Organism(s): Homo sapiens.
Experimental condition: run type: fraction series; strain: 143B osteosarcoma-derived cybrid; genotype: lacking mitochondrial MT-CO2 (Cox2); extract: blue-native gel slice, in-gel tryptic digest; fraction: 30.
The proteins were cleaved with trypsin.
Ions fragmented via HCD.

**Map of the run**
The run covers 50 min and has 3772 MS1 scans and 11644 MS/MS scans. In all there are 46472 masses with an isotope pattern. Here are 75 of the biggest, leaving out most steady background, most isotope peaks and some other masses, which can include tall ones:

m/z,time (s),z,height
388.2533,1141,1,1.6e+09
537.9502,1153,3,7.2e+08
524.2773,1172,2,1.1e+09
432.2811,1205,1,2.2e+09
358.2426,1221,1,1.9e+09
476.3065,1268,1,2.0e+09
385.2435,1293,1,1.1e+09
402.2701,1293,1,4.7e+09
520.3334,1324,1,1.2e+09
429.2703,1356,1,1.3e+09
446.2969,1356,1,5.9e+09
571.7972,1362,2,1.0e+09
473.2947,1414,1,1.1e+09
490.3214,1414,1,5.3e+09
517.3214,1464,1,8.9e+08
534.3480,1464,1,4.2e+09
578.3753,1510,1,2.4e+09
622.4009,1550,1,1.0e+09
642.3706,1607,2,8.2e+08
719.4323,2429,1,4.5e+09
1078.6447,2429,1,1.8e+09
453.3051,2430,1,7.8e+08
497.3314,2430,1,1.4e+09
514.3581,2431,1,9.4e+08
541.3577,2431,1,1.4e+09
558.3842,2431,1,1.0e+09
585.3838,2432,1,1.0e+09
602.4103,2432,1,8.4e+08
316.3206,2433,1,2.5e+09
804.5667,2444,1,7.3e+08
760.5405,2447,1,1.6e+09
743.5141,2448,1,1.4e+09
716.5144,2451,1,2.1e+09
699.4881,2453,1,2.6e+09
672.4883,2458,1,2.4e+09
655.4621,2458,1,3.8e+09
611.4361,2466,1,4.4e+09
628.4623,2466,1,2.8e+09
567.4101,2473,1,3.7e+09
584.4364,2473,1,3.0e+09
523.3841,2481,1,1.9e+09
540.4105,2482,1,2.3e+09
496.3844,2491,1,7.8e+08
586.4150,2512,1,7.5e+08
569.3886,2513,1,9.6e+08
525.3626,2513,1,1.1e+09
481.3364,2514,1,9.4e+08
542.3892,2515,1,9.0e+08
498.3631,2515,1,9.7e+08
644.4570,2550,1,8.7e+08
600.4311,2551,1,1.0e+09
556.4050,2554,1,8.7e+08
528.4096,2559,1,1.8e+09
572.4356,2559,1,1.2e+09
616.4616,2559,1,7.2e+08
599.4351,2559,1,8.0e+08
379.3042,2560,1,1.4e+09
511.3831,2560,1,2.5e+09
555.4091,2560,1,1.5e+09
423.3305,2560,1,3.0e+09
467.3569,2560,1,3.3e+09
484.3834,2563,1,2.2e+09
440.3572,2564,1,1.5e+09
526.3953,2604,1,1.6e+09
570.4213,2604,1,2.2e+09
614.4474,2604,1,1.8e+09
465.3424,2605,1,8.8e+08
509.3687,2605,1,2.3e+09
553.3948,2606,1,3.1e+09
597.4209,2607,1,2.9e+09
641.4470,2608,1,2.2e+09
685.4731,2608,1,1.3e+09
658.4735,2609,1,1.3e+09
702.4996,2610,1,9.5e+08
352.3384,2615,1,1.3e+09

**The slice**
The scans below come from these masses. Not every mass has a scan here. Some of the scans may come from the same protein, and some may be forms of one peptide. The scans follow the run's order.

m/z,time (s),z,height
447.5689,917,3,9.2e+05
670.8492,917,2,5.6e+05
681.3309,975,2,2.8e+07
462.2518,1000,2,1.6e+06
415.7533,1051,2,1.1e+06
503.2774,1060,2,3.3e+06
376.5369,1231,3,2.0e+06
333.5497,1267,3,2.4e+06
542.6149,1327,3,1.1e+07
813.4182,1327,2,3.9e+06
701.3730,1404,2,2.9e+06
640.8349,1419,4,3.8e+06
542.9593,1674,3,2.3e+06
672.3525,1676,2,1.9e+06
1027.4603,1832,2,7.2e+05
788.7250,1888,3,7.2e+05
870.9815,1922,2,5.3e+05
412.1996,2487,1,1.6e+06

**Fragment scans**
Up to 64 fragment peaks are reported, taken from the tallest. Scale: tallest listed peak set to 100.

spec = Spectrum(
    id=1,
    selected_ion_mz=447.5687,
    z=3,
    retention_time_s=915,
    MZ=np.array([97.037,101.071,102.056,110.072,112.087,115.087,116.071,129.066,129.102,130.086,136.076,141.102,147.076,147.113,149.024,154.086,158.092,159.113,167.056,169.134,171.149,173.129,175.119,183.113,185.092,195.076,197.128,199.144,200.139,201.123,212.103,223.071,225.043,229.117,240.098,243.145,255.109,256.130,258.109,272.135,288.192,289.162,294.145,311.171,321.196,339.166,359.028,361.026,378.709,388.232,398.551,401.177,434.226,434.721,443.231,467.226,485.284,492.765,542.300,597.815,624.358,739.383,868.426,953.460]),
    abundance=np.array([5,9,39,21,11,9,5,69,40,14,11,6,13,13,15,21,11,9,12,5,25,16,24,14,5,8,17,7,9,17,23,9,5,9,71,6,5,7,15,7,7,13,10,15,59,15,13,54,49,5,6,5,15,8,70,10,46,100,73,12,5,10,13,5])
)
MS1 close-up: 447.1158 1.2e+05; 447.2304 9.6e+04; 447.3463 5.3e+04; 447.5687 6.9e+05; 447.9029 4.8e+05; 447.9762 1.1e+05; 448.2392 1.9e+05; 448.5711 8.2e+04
First choice: EQVVEDRPVGGR, 99%
Peak annotations:
y1 175.119
y3 289.162
y4 388.232
y5 485.284
y5^2 243.145
y6^2 321.196
y7^2 378.709
y8^2 443.231
y9^2 492.765
y10^2 542.300
b2 258.109
b8 953.460
y1-NH3 158.092
y3-NH3 272.135
y6-NH3 624.358
y7-NH3 739.383
y8-NH3 868.426
y8-H2O^2 434.226
y8-NH3^2 434.721
y11-NH3^2 597.815
b2-H2O 240.098
b3-H2O 339.166
a1 102.056
int(PV-CO) 169.134
int(VV-CO) 171.149
int(PV) 197.128
int(VV) 199.144
int(VE-CO) 201.123
int(VE) 229.117
int(PVGG) 311.171
int(EDR) 401.177
imm. Q 101.071
imm. R-NH3 112.087

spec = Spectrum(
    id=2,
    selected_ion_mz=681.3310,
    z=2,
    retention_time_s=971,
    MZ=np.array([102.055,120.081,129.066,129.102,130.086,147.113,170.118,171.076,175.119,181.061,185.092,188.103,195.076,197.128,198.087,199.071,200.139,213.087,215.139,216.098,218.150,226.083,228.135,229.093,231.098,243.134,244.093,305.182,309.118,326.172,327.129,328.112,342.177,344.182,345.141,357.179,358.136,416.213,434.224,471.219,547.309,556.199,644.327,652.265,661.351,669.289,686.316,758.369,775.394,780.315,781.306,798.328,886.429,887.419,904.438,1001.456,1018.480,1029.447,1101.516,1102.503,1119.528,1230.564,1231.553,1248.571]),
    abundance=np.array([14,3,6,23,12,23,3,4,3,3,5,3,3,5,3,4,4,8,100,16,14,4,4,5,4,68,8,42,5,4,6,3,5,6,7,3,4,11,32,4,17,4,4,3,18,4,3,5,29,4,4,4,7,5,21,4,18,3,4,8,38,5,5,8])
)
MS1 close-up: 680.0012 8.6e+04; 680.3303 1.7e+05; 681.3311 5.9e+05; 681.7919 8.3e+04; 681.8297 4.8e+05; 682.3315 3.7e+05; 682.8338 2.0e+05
First choice: IETNENNLESAK, 99%
Peak annotations:
y1 147.113
y2 218.150
y3 305.182
y4 434.224
y5 547.309
y6 661.351
y7 775.394
y8 904.438
y9 1018.480
y10 1119.528
y11 1248.571
b2 243.134
b3 344.182
y1-H2O 129.102
y1-NH3 130.086
y2-H2O 200.139
y4-H2O 416.213
y6-NH3 644.327
y7-NH3 758.369
y8-H2O 886.429
y8-NH3 887.419
y9-NH3 1001.456
y10-H2O 1101.516
y10-NH3 1102.503
y11-H2O 1230.564
y11-NH3 1231.553
b3-H2O 326.172
b7-NH3 798.328
a2 215.139
int(TN-CO) 188.103
int(TN-H2O) 198.087
int(ET-H2O) 213.087
int(TN) 216.098
int(NE-H2O) 226.083
int(NL) 228.135
int(NN) 229.093
int(ET) 231.098
int(NE) 244.093
int(ETN-H2O) 327.129
int(NNL) 342.177
int(ETN) 345.141
int(NLE) 357.179
int(NEN) 358.136
int(ENNL) 471.219
imm. E 102.055

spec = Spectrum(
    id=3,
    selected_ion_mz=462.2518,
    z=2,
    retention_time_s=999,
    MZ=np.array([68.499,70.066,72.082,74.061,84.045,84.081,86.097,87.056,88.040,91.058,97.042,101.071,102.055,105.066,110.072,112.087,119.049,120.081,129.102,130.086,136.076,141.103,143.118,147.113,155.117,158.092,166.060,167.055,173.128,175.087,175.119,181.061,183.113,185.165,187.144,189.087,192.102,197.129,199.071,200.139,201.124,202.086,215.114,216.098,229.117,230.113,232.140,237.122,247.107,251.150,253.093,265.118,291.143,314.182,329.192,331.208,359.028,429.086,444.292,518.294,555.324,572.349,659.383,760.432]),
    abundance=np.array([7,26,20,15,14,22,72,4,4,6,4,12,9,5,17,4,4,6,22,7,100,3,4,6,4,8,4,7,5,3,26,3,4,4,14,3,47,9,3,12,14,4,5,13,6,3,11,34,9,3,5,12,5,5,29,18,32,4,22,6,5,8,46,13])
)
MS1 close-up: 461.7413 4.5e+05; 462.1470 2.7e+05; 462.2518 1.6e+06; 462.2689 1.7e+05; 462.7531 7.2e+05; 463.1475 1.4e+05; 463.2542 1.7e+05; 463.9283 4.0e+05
First choice: YTSQIVGR, 99%
Peak annotations:
y1 175.119
y2 232.140
y3 331.208
y4 444.292
y5 572.349
y6 659.383
y7 760.432
b2 265.118
y1-NH3 158.092
y2-NH3 215.114
y3-NH3 314.182
y5-NH3 555.324
b2-H2O 247.107
a2 237.122
int(TS) 189.087
int(SQ) 216.098
imm. V 72.082
imm. T 74.061
imm. Q-NH3 84.045
imm. L/I 86.097
imm. Q 101.071
imm. R-NH3 112.087
imm. Y 136.076

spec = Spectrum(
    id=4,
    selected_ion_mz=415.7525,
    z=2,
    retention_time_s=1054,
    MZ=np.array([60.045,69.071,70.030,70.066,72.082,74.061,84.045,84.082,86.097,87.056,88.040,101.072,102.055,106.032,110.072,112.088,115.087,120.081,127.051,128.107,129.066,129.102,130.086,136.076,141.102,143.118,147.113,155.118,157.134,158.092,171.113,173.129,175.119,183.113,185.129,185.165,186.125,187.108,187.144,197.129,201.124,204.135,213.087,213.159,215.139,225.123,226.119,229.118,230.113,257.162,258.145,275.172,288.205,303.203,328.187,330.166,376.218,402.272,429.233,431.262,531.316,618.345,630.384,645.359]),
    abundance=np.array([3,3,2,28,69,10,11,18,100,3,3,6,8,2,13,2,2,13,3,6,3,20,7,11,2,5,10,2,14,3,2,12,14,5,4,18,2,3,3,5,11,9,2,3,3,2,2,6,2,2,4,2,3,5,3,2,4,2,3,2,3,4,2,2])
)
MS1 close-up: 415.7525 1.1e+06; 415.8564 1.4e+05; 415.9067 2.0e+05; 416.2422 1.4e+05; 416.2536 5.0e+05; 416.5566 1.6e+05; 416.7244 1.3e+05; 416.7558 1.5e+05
First choice: VTVEVVGK, 99%
Peak annotations:
y1 147.113
y2 204.135
y3 303.203
y4 402.272
y5 531.316
y6 630.384
b2 201.124
b4 429.233
y1-H2O 129.102
y1-NH3 130.086
y2-H2O 186.125
y2-NH3 187.108
b2-H2O 183.113
a2 173.129
int(VEV) 328.187
int(TVE) 330.166
imm. V 72.082
imm. T 74.061
imm. E-H2O 84.045
imm. K-NH3 84.082
imm. E 102.055

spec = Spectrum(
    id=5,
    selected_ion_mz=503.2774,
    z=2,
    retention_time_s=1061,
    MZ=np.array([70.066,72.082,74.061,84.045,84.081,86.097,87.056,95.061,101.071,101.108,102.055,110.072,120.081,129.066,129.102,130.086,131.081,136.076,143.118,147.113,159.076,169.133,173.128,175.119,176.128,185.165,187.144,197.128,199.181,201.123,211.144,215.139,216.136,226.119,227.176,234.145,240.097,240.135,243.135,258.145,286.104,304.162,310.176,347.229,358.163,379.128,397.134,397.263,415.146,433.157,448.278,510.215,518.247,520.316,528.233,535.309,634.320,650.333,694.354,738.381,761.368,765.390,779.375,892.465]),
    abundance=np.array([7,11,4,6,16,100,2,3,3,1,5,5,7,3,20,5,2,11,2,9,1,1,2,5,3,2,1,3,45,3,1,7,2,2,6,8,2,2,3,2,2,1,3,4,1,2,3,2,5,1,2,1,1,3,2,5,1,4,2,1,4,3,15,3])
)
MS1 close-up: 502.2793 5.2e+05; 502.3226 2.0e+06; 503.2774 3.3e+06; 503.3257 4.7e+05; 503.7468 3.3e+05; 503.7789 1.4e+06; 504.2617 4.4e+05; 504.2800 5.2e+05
First choice: LIEDSTLSK, 99%
Peak annotations:
y1 147.113
y2 234.145
y3 347.229
y4 448.278
y5 535.309
y6 650.333
y7 779.375
y8 892.465
b2 227.176
y1-H2O 129.102
y1-NH3 130.086
y2-H2O 216.136
y7-H2O 761.368
a2 199.181
int(LS-CO) 173.128
int(TL-CO) 187.144
int(TL-H2O) 197.128
int(LS) 201.123
int(TL) 215.139
int(IE) 243.135
int(IED) 358.163
int(EDST) 433.157
imm. T 74.061
imm. E-H2O 84.045
imm. K-NH3 84.081
imm. L/I 86.097
imm. K 101.108
imm. E 102.055

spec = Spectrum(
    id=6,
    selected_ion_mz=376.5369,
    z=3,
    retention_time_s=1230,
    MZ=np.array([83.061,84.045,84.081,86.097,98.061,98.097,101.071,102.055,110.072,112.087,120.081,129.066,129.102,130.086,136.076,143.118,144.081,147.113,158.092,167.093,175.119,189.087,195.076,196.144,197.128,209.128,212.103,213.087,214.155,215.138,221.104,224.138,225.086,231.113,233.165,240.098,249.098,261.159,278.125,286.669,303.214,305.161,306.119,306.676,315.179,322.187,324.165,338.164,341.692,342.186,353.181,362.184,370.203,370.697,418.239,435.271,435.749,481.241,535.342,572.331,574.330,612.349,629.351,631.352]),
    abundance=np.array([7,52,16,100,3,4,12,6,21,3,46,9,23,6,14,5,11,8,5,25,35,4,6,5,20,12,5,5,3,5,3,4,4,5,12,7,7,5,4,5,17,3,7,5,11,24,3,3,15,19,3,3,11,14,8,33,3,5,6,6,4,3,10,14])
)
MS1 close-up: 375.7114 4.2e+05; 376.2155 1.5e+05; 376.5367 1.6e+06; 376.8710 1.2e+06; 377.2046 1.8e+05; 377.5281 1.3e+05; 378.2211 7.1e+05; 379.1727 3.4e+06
First choice: QEIQH(cam)LFR, 75%
Peak annotations:
y1 175.119
y2 322.187
y3 435.271
y4 629.351
y4^2 315.179
y6^2 435.749
y1-NH3 158.092
y2-NH3 305.161
y5-NH3^2 370.697
b2-H2O 240.098
b3-H2O 353.181
b4-H2O 481.241
b5-H2O^2 338.164
a1 101.071
int(LF-CO) 233.165
int(LF) 261.159
imm. E-H2O 84.045
imm. L/I 86.097
imm. E 102.055
imm. H 110.072
imm. R-NH3 112.087
imm. F 120.081

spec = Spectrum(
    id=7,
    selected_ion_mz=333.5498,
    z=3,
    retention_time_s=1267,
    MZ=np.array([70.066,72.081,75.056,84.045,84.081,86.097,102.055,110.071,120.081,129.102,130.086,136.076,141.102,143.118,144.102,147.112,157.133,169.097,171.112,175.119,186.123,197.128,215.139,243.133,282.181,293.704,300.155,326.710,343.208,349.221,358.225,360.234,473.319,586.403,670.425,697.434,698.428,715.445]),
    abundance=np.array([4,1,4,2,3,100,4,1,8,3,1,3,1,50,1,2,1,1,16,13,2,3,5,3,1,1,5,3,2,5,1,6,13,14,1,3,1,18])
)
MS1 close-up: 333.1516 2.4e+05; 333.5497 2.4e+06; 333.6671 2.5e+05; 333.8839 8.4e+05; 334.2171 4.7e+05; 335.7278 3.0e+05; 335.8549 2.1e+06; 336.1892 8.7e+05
First choice: IGIEIIK(cam)R, 90%
Peak annotations:
y1 175.119
y2 360.234
y3 473.319
y4 586.403
y4^2 293.704
y5 715.445
y5^2 358.225
b2 171.112
y2-NH3 343.208
y5-H2O 697.434
y5-H2O^2 349.221
a2 143.118
int(IE-CO) 215.139
int(IE) 243.133
int(GIE) 300.155
imm. E-H2O 84.045
imm. L/I 86.097
imm. E 102.055

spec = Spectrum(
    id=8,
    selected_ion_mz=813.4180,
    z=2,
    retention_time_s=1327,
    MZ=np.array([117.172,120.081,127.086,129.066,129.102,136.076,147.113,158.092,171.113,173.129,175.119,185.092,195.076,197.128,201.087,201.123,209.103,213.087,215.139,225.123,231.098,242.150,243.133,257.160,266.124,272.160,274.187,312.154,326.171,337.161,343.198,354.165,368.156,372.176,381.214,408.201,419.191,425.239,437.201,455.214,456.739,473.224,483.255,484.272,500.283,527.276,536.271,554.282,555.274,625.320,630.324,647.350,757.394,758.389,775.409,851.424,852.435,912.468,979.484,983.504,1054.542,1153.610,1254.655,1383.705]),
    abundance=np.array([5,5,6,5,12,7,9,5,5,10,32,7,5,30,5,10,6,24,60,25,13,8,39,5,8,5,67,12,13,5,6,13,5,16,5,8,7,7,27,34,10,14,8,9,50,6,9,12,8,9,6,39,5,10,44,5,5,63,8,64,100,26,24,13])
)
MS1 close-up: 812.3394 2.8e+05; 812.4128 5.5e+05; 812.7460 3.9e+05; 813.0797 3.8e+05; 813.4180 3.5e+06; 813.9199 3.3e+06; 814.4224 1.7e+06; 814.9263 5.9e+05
First choice: ELETVAAHQFPEVR, 99%
Peak annotations:
y1 175.119
y2 274.187
y4 500.283
y5 647.350
y6 775.409
y7 912.468
y7^2 456.739
y8 983.504
y9 1054.542
y10 1153.610
y11 1254.655
y12 1383.705
b2 243.133
b3 372.176
b4 473.224
b8 851.424
b9 979.484
y1-NH3 158.092
y2-NH3 257.160
y4-NH3 483.255
y5-NH3 630.324
y6-H2O 757.394
y6-NH3 758.389
b2-H2O 225.123
b3-H2O 354.165
b4-H2O 455.214
b5-H2O 554.282
b6-H2O 625.320
a2 215.139
int(VA) 171.113
int(TV-CO) 173.129
int(TV) 201.123
int(AH) 209.103
int(ET-H2O) 213.087
int(ET) 231.098
int(VAA) 242.150
int(HQ) 266.124
int(TVA) 272.160
int(PEV) 326.171
int(AHQ) 337.161
int(TVAA) 343.198
int(AAHQ) 408.201
imm. F 120.081

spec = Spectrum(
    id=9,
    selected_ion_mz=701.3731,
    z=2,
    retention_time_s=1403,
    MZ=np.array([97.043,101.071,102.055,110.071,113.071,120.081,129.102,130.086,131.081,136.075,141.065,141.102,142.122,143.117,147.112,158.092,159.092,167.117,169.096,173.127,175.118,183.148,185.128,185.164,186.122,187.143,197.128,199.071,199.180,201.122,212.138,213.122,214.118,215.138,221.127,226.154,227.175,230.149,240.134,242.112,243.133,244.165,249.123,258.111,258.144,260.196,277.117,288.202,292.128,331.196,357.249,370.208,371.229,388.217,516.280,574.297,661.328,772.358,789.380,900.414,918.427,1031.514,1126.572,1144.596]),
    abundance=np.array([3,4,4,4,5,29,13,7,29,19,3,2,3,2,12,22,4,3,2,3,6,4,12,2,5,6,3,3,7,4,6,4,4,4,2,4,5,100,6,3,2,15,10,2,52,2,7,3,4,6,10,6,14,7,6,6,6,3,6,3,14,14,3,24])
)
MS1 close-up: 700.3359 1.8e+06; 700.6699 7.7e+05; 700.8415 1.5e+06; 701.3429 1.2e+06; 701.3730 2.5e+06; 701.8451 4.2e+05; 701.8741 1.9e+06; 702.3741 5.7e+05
First choice: (cam)-TVIIEQSWGSPK, 65%
Peak annotations:
y1 147.112
y2 244.165
y3 331.196
y4 388.217
y5 574.297
y6 661.328
y7 789.380
y8 918.427
y9 1031.514
y10 1144.596
b2 258.144
b3 371.229
y1-H2O 129.102
y1-NH3 130.086
y2-H2O 226.154
y4-H2O 370.208
y7-NH3 772.358
y8-H2O 900.414
b2-H2O 240.134
a1 131.081
a2 230.149
int(II-CO) 199.180
int(IE-CO) 215.138
int(II) 227.175
int(GSP) 242.112
int(IE) 243.133
imm. Q 101.071
imm. E 102.055
imm. W 159.092

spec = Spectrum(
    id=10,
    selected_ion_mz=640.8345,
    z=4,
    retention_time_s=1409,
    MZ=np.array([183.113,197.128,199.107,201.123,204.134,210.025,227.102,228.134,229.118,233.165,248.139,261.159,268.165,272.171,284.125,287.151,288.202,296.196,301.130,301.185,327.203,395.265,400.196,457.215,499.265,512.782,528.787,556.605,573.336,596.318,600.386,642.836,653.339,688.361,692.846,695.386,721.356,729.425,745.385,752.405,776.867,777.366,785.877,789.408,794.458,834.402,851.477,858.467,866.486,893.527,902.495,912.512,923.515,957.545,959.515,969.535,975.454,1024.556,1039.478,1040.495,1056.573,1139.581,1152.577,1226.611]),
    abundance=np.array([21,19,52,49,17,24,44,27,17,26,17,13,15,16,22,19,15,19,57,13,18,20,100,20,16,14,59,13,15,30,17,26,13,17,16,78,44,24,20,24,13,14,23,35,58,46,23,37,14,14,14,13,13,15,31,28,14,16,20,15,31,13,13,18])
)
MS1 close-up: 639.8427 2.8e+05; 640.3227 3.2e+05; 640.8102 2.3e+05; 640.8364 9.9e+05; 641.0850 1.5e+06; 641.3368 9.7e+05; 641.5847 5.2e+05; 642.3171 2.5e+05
First choice: YHVPVVVVPEGSASDTH(cam)EQAILR, 65%
Peak annotations:
y2 288.202
y5 600.386
y6 729.425
y7 923.515
y8 1024.556
y8^2 512.782
y9 1139.581
y10 1226.611
y12^2 692.846
y13^2 721.356
y14^2 785.877
y15^2 834.402
y15^3 556.605
b2 301.130
b3 400.196
b5 596.318
b6 695.386
b7 794.458
b8 893.527
y14-H2O^2 776.867
y14-NH3^2 777.366
int(PEG) 284.125
int(VPV) 296.196
int(VPVV) 395.265

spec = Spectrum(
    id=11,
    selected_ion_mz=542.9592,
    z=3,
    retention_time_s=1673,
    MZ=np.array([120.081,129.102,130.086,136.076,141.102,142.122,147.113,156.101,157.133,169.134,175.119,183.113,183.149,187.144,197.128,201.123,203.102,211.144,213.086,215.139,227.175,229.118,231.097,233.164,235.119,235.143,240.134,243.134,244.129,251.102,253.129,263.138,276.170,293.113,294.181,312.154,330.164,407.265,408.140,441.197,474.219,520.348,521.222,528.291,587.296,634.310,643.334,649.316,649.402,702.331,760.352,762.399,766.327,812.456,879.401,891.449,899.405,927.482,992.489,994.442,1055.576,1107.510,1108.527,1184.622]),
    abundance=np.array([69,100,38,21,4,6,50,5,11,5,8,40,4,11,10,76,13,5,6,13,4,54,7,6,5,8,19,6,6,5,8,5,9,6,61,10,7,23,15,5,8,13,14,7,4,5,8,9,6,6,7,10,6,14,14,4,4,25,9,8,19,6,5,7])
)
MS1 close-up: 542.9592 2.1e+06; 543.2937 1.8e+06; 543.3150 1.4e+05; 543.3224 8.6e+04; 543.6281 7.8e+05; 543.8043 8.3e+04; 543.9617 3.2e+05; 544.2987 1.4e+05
First choice: LDLTEKDYEILFK, 99%
Peak annotations:
y1 147.113
y2 294.181
y3 407.265
y4 520.348
y6 812.456
y7 927.482
y8 1055.576
y8^2 528.291
y9 1184.622
y10^2 643.334
b2 229.118
b9 1107.510
y1-H2O 129.102
y1-NH3 130.086
y2-H2O 276.170
a2 201.123
int(LT-CO) 187.144
int(LT-H2O) 197.128
int(TE-CO) 203.102
int(TE-H2O) 213.086
int(LT) 215.139
int(IL) 227.175
int(TE) 231.097
int(EI) 243.134
int(KD) 244.129
int(YE) 293.113
int(DLT-H2O) 312.154
int(DLT) 330.164
int(DYE) 408.140
int(TEKD) 474.219
int(DYEI) 521.222
imm. F 120.081
imm. Y 136.076

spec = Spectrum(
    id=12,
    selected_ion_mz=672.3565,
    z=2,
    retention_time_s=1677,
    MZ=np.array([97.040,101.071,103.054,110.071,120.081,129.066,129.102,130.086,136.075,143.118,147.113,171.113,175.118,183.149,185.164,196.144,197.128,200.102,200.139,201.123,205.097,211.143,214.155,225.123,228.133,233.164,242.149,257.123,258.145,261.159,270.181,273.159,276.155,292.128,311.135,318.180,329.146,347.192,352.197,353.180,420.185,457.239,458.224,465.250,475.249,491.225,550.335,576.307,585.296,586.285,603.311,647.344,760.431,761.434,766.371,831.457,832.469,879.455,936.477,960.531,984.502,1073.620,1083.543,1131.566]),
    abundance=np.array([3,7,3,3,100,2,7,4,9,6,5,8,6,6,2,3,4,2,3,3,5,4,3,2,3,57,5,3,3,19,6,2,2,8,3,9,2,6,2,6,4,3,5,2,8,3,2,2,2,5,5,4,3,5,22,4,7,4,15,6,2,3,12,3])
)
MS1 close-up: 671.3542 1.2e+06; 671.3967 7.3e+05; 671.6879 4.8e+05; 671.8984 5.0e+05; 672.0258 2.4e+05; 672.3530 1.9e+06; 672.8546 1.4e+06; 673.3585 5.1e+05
First choice: FLFGIYQQAEK, 99%
Peak annotations:
y1 147.113
y2 276.155
y3 347.192
y4 475.249
y5 603.311
y6 766.371
y7 879.455
y8 936.477
y9 1083.543
b2 261.159
b4 465.250
y1-H2O 129.102
y1-NH3 130.086
y2-H2O 258.145
y4-H2O 457.239
y4-NH3 458.224
y5-H2O 585.296
y5-NH3 586.285
a2 233.164
int(GI-CO) 143.118
int(GI) 171.113
int(QA) 200.102
int(FG) 205.097
int(QQ) 257.123
int(YQ) 292.128
int(QAE-H2O) 311.135
int(LFG) 318.180
int(QAE) 329.146
int(YQQ) 420.185
int(YQQA) 491.225
imm. Q 101.071
imm. F 120.081
imm. Y 136.075

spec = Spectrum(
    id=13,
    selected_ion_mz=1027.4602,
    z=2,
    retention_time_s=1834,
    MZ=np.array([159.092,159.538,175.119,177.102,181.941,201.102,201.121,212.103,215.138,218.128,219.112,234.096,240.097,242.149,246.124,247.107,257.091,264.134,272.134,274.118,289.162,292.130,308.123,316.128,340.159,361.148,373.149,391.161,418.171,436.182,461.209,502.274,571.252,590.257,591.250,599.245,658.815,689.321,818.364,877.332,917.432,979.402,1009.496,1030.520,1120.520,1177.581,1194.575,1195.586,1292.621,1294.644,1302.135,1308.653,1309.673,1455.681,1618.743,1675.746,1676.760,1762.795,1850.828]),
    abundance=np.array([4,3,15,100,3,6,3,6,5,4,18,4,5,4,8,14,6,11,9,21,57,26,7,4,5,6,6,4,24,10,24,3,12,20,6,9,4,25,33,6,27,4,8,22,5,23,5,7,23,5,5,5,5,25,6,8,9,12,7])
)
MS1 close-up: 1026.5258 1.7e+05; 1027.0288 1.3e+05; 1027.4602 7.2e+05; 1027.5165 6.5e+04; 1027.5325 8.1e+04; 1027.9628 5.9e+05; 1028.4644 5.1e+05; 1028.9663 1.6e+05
First choice: (cam)-FSSGYYDFLVEVEGDNR, 70%
Peak annotations:
y1 175.119
y2 289.162
y4 461.209
y5 590.257
y6 689.321
y7 818.364
y8 917.432
y9 1030.520
y10 1177.581
y11 1292.621
y12 1455.681
y13 1618.743
y14 1675.746
y15 1762.795
b2 292.130
b4 436.182
b5 599.245
b7 877.332
y2-NH3 272.134
b2-H2O 274.118
b3-H2O 361.148
b4-H2O 418.171
a1 177.102
a2 264.134
a5 571.252
int(SGY) 308.123
y14 M+1 1676.760

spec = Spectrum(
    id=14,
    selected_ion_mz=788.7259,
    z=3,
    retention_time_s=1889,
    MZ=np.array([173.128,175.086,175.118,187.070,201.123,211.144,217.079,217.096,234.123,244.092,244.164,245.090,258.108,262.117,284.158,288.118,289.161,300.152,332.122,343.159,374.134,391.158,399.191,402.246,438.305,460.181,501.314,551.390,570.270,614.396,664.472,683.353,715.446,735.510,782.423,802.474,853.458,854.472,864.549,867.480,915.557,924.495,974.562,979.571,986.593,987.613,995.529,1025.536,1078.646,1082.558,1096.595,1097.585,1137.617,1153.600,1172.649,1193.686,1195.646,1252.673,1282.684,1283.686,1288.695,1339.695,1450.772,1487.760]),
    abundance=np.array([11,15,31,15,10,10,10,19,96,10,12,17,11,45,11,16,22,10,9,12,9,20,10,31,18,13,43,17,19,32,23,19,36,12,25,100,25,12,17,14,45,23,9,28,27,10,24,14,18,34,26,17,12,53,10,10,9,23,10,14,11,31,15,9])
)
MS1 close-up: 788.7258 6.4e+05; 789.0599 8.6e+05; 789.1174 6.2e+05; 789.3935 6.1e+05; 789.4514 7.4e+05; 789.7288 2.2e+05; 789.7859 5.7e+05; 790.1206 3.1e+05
First choice: NFESLSEAFSVASAAAVLSH(cam)NR, 75%
Peak annotations:
y1 175.118
y2 289.161
y4 570.270
y5 683.353
y6 782.423
y7 853.458
y8 924.495
y9 995.529
y10 1082.558
y11 1153.600
y12 1252.673
y13 1339.695
b2 262.117
b3 391.158
b2-NH3 245.090
b3-NH3 374.134
b4-H2O 460.181
a2 234.123
int(SEA) 288.118

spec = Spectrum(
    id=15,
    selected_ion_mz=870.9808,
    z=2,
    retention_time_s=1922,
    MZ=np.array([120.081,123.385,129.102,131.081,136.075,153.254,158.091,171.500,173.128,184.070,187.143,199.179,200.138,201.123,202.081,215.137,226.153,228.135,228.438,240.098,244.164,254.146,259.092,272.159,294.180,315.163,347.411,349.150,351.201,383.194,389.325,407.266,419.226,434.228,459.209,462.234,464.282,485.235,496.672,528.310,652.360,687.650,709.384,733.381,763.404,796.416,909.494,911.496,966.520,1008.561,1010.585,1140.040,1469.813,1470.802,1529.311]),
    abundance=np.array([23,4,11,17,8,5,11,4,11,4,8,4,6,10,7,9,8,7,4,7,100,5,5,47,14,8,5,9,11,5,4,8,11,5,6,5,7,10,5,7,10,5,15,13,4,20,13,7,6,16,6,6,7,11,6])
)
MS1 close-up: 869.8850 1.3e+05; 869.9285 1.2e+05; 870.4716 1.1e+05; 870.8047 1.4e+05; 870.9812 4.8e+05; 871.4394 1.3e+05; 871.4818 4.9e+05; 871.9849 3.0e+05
First choice: (cam)-TLFSNIVLSGGSTLFK, 70%
Peak annotations:
y2 294.180
y3 407.266
y6 652.360
y7 709.384
y8 796.416
y9 909.494
y10 1008.561
y14 1469.813
b2 272.159
b3 419.226
b6 733.381
y1-H2O 129.102
b2-H2O 254.146
a1 131.081
a2 244.164
int(LS-CO) 173.128
int(SN-H2O) 184.070
int(TL-CO) 187.143
int(NI-CO) 200.138
int(LS) 201.123
int(SN) 202.081
int(TL) 215.137
int(NI) 228.135
int(SNI) 315.163
int(FSN) 349.150
int(LFSN) 462.234
imm. F 120.081

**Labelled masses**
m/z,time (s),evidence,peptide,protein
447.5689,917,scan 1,EQVVEDRPVGGR,GOLM1
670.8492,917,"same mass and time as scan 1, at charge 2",EQVVEDRPVGGR,GOLM1
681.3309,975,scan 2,IETNENNLESAK,CKAP4
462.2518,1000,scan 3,YTSQIVGR,COPS3
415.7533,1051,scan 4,VTVEVVGK,DICER1
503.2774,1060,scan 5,LIEDSTLSK,USP24
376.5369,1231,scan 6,QEIQH(cam)LFR (uncertain),"RPN2, if the peptide is right"
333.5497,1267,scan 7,IGIEIIK(cam)R,HSPD1
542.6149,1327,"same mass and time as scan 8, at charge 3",ELETVAAHQFPEVR,NCLN
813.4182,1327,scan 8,ELETVAAHQFPEVR,NCLN
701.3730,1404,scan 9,(cam)-TVIIEQSWGSPK (uncertain),"HSPD1, if the peptide is right"
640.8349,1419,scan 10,YHVPVVVVPEGSASDTH(cam)EQAILR (uncertain),"RPN2, if the peptide is right"
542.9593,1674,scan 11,LDLTEKDYEILFK,GGH
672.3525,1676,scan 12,FLFGIYQQAEK,ACP2
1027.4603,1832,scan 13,(cam)-FSSGYYDFLVEVEGDNR (uncertain),"RPN2, if the peptide is right"
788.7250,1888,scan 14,NFESLSEAFSVASAAAVLSH(cam)NR (uncertain),"RPN2, if the peptide is right"
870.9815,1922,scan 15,(cam)-TLFSNIVLSGGSTLFK (uncertain),"ACTR1A, if the peptide is right"
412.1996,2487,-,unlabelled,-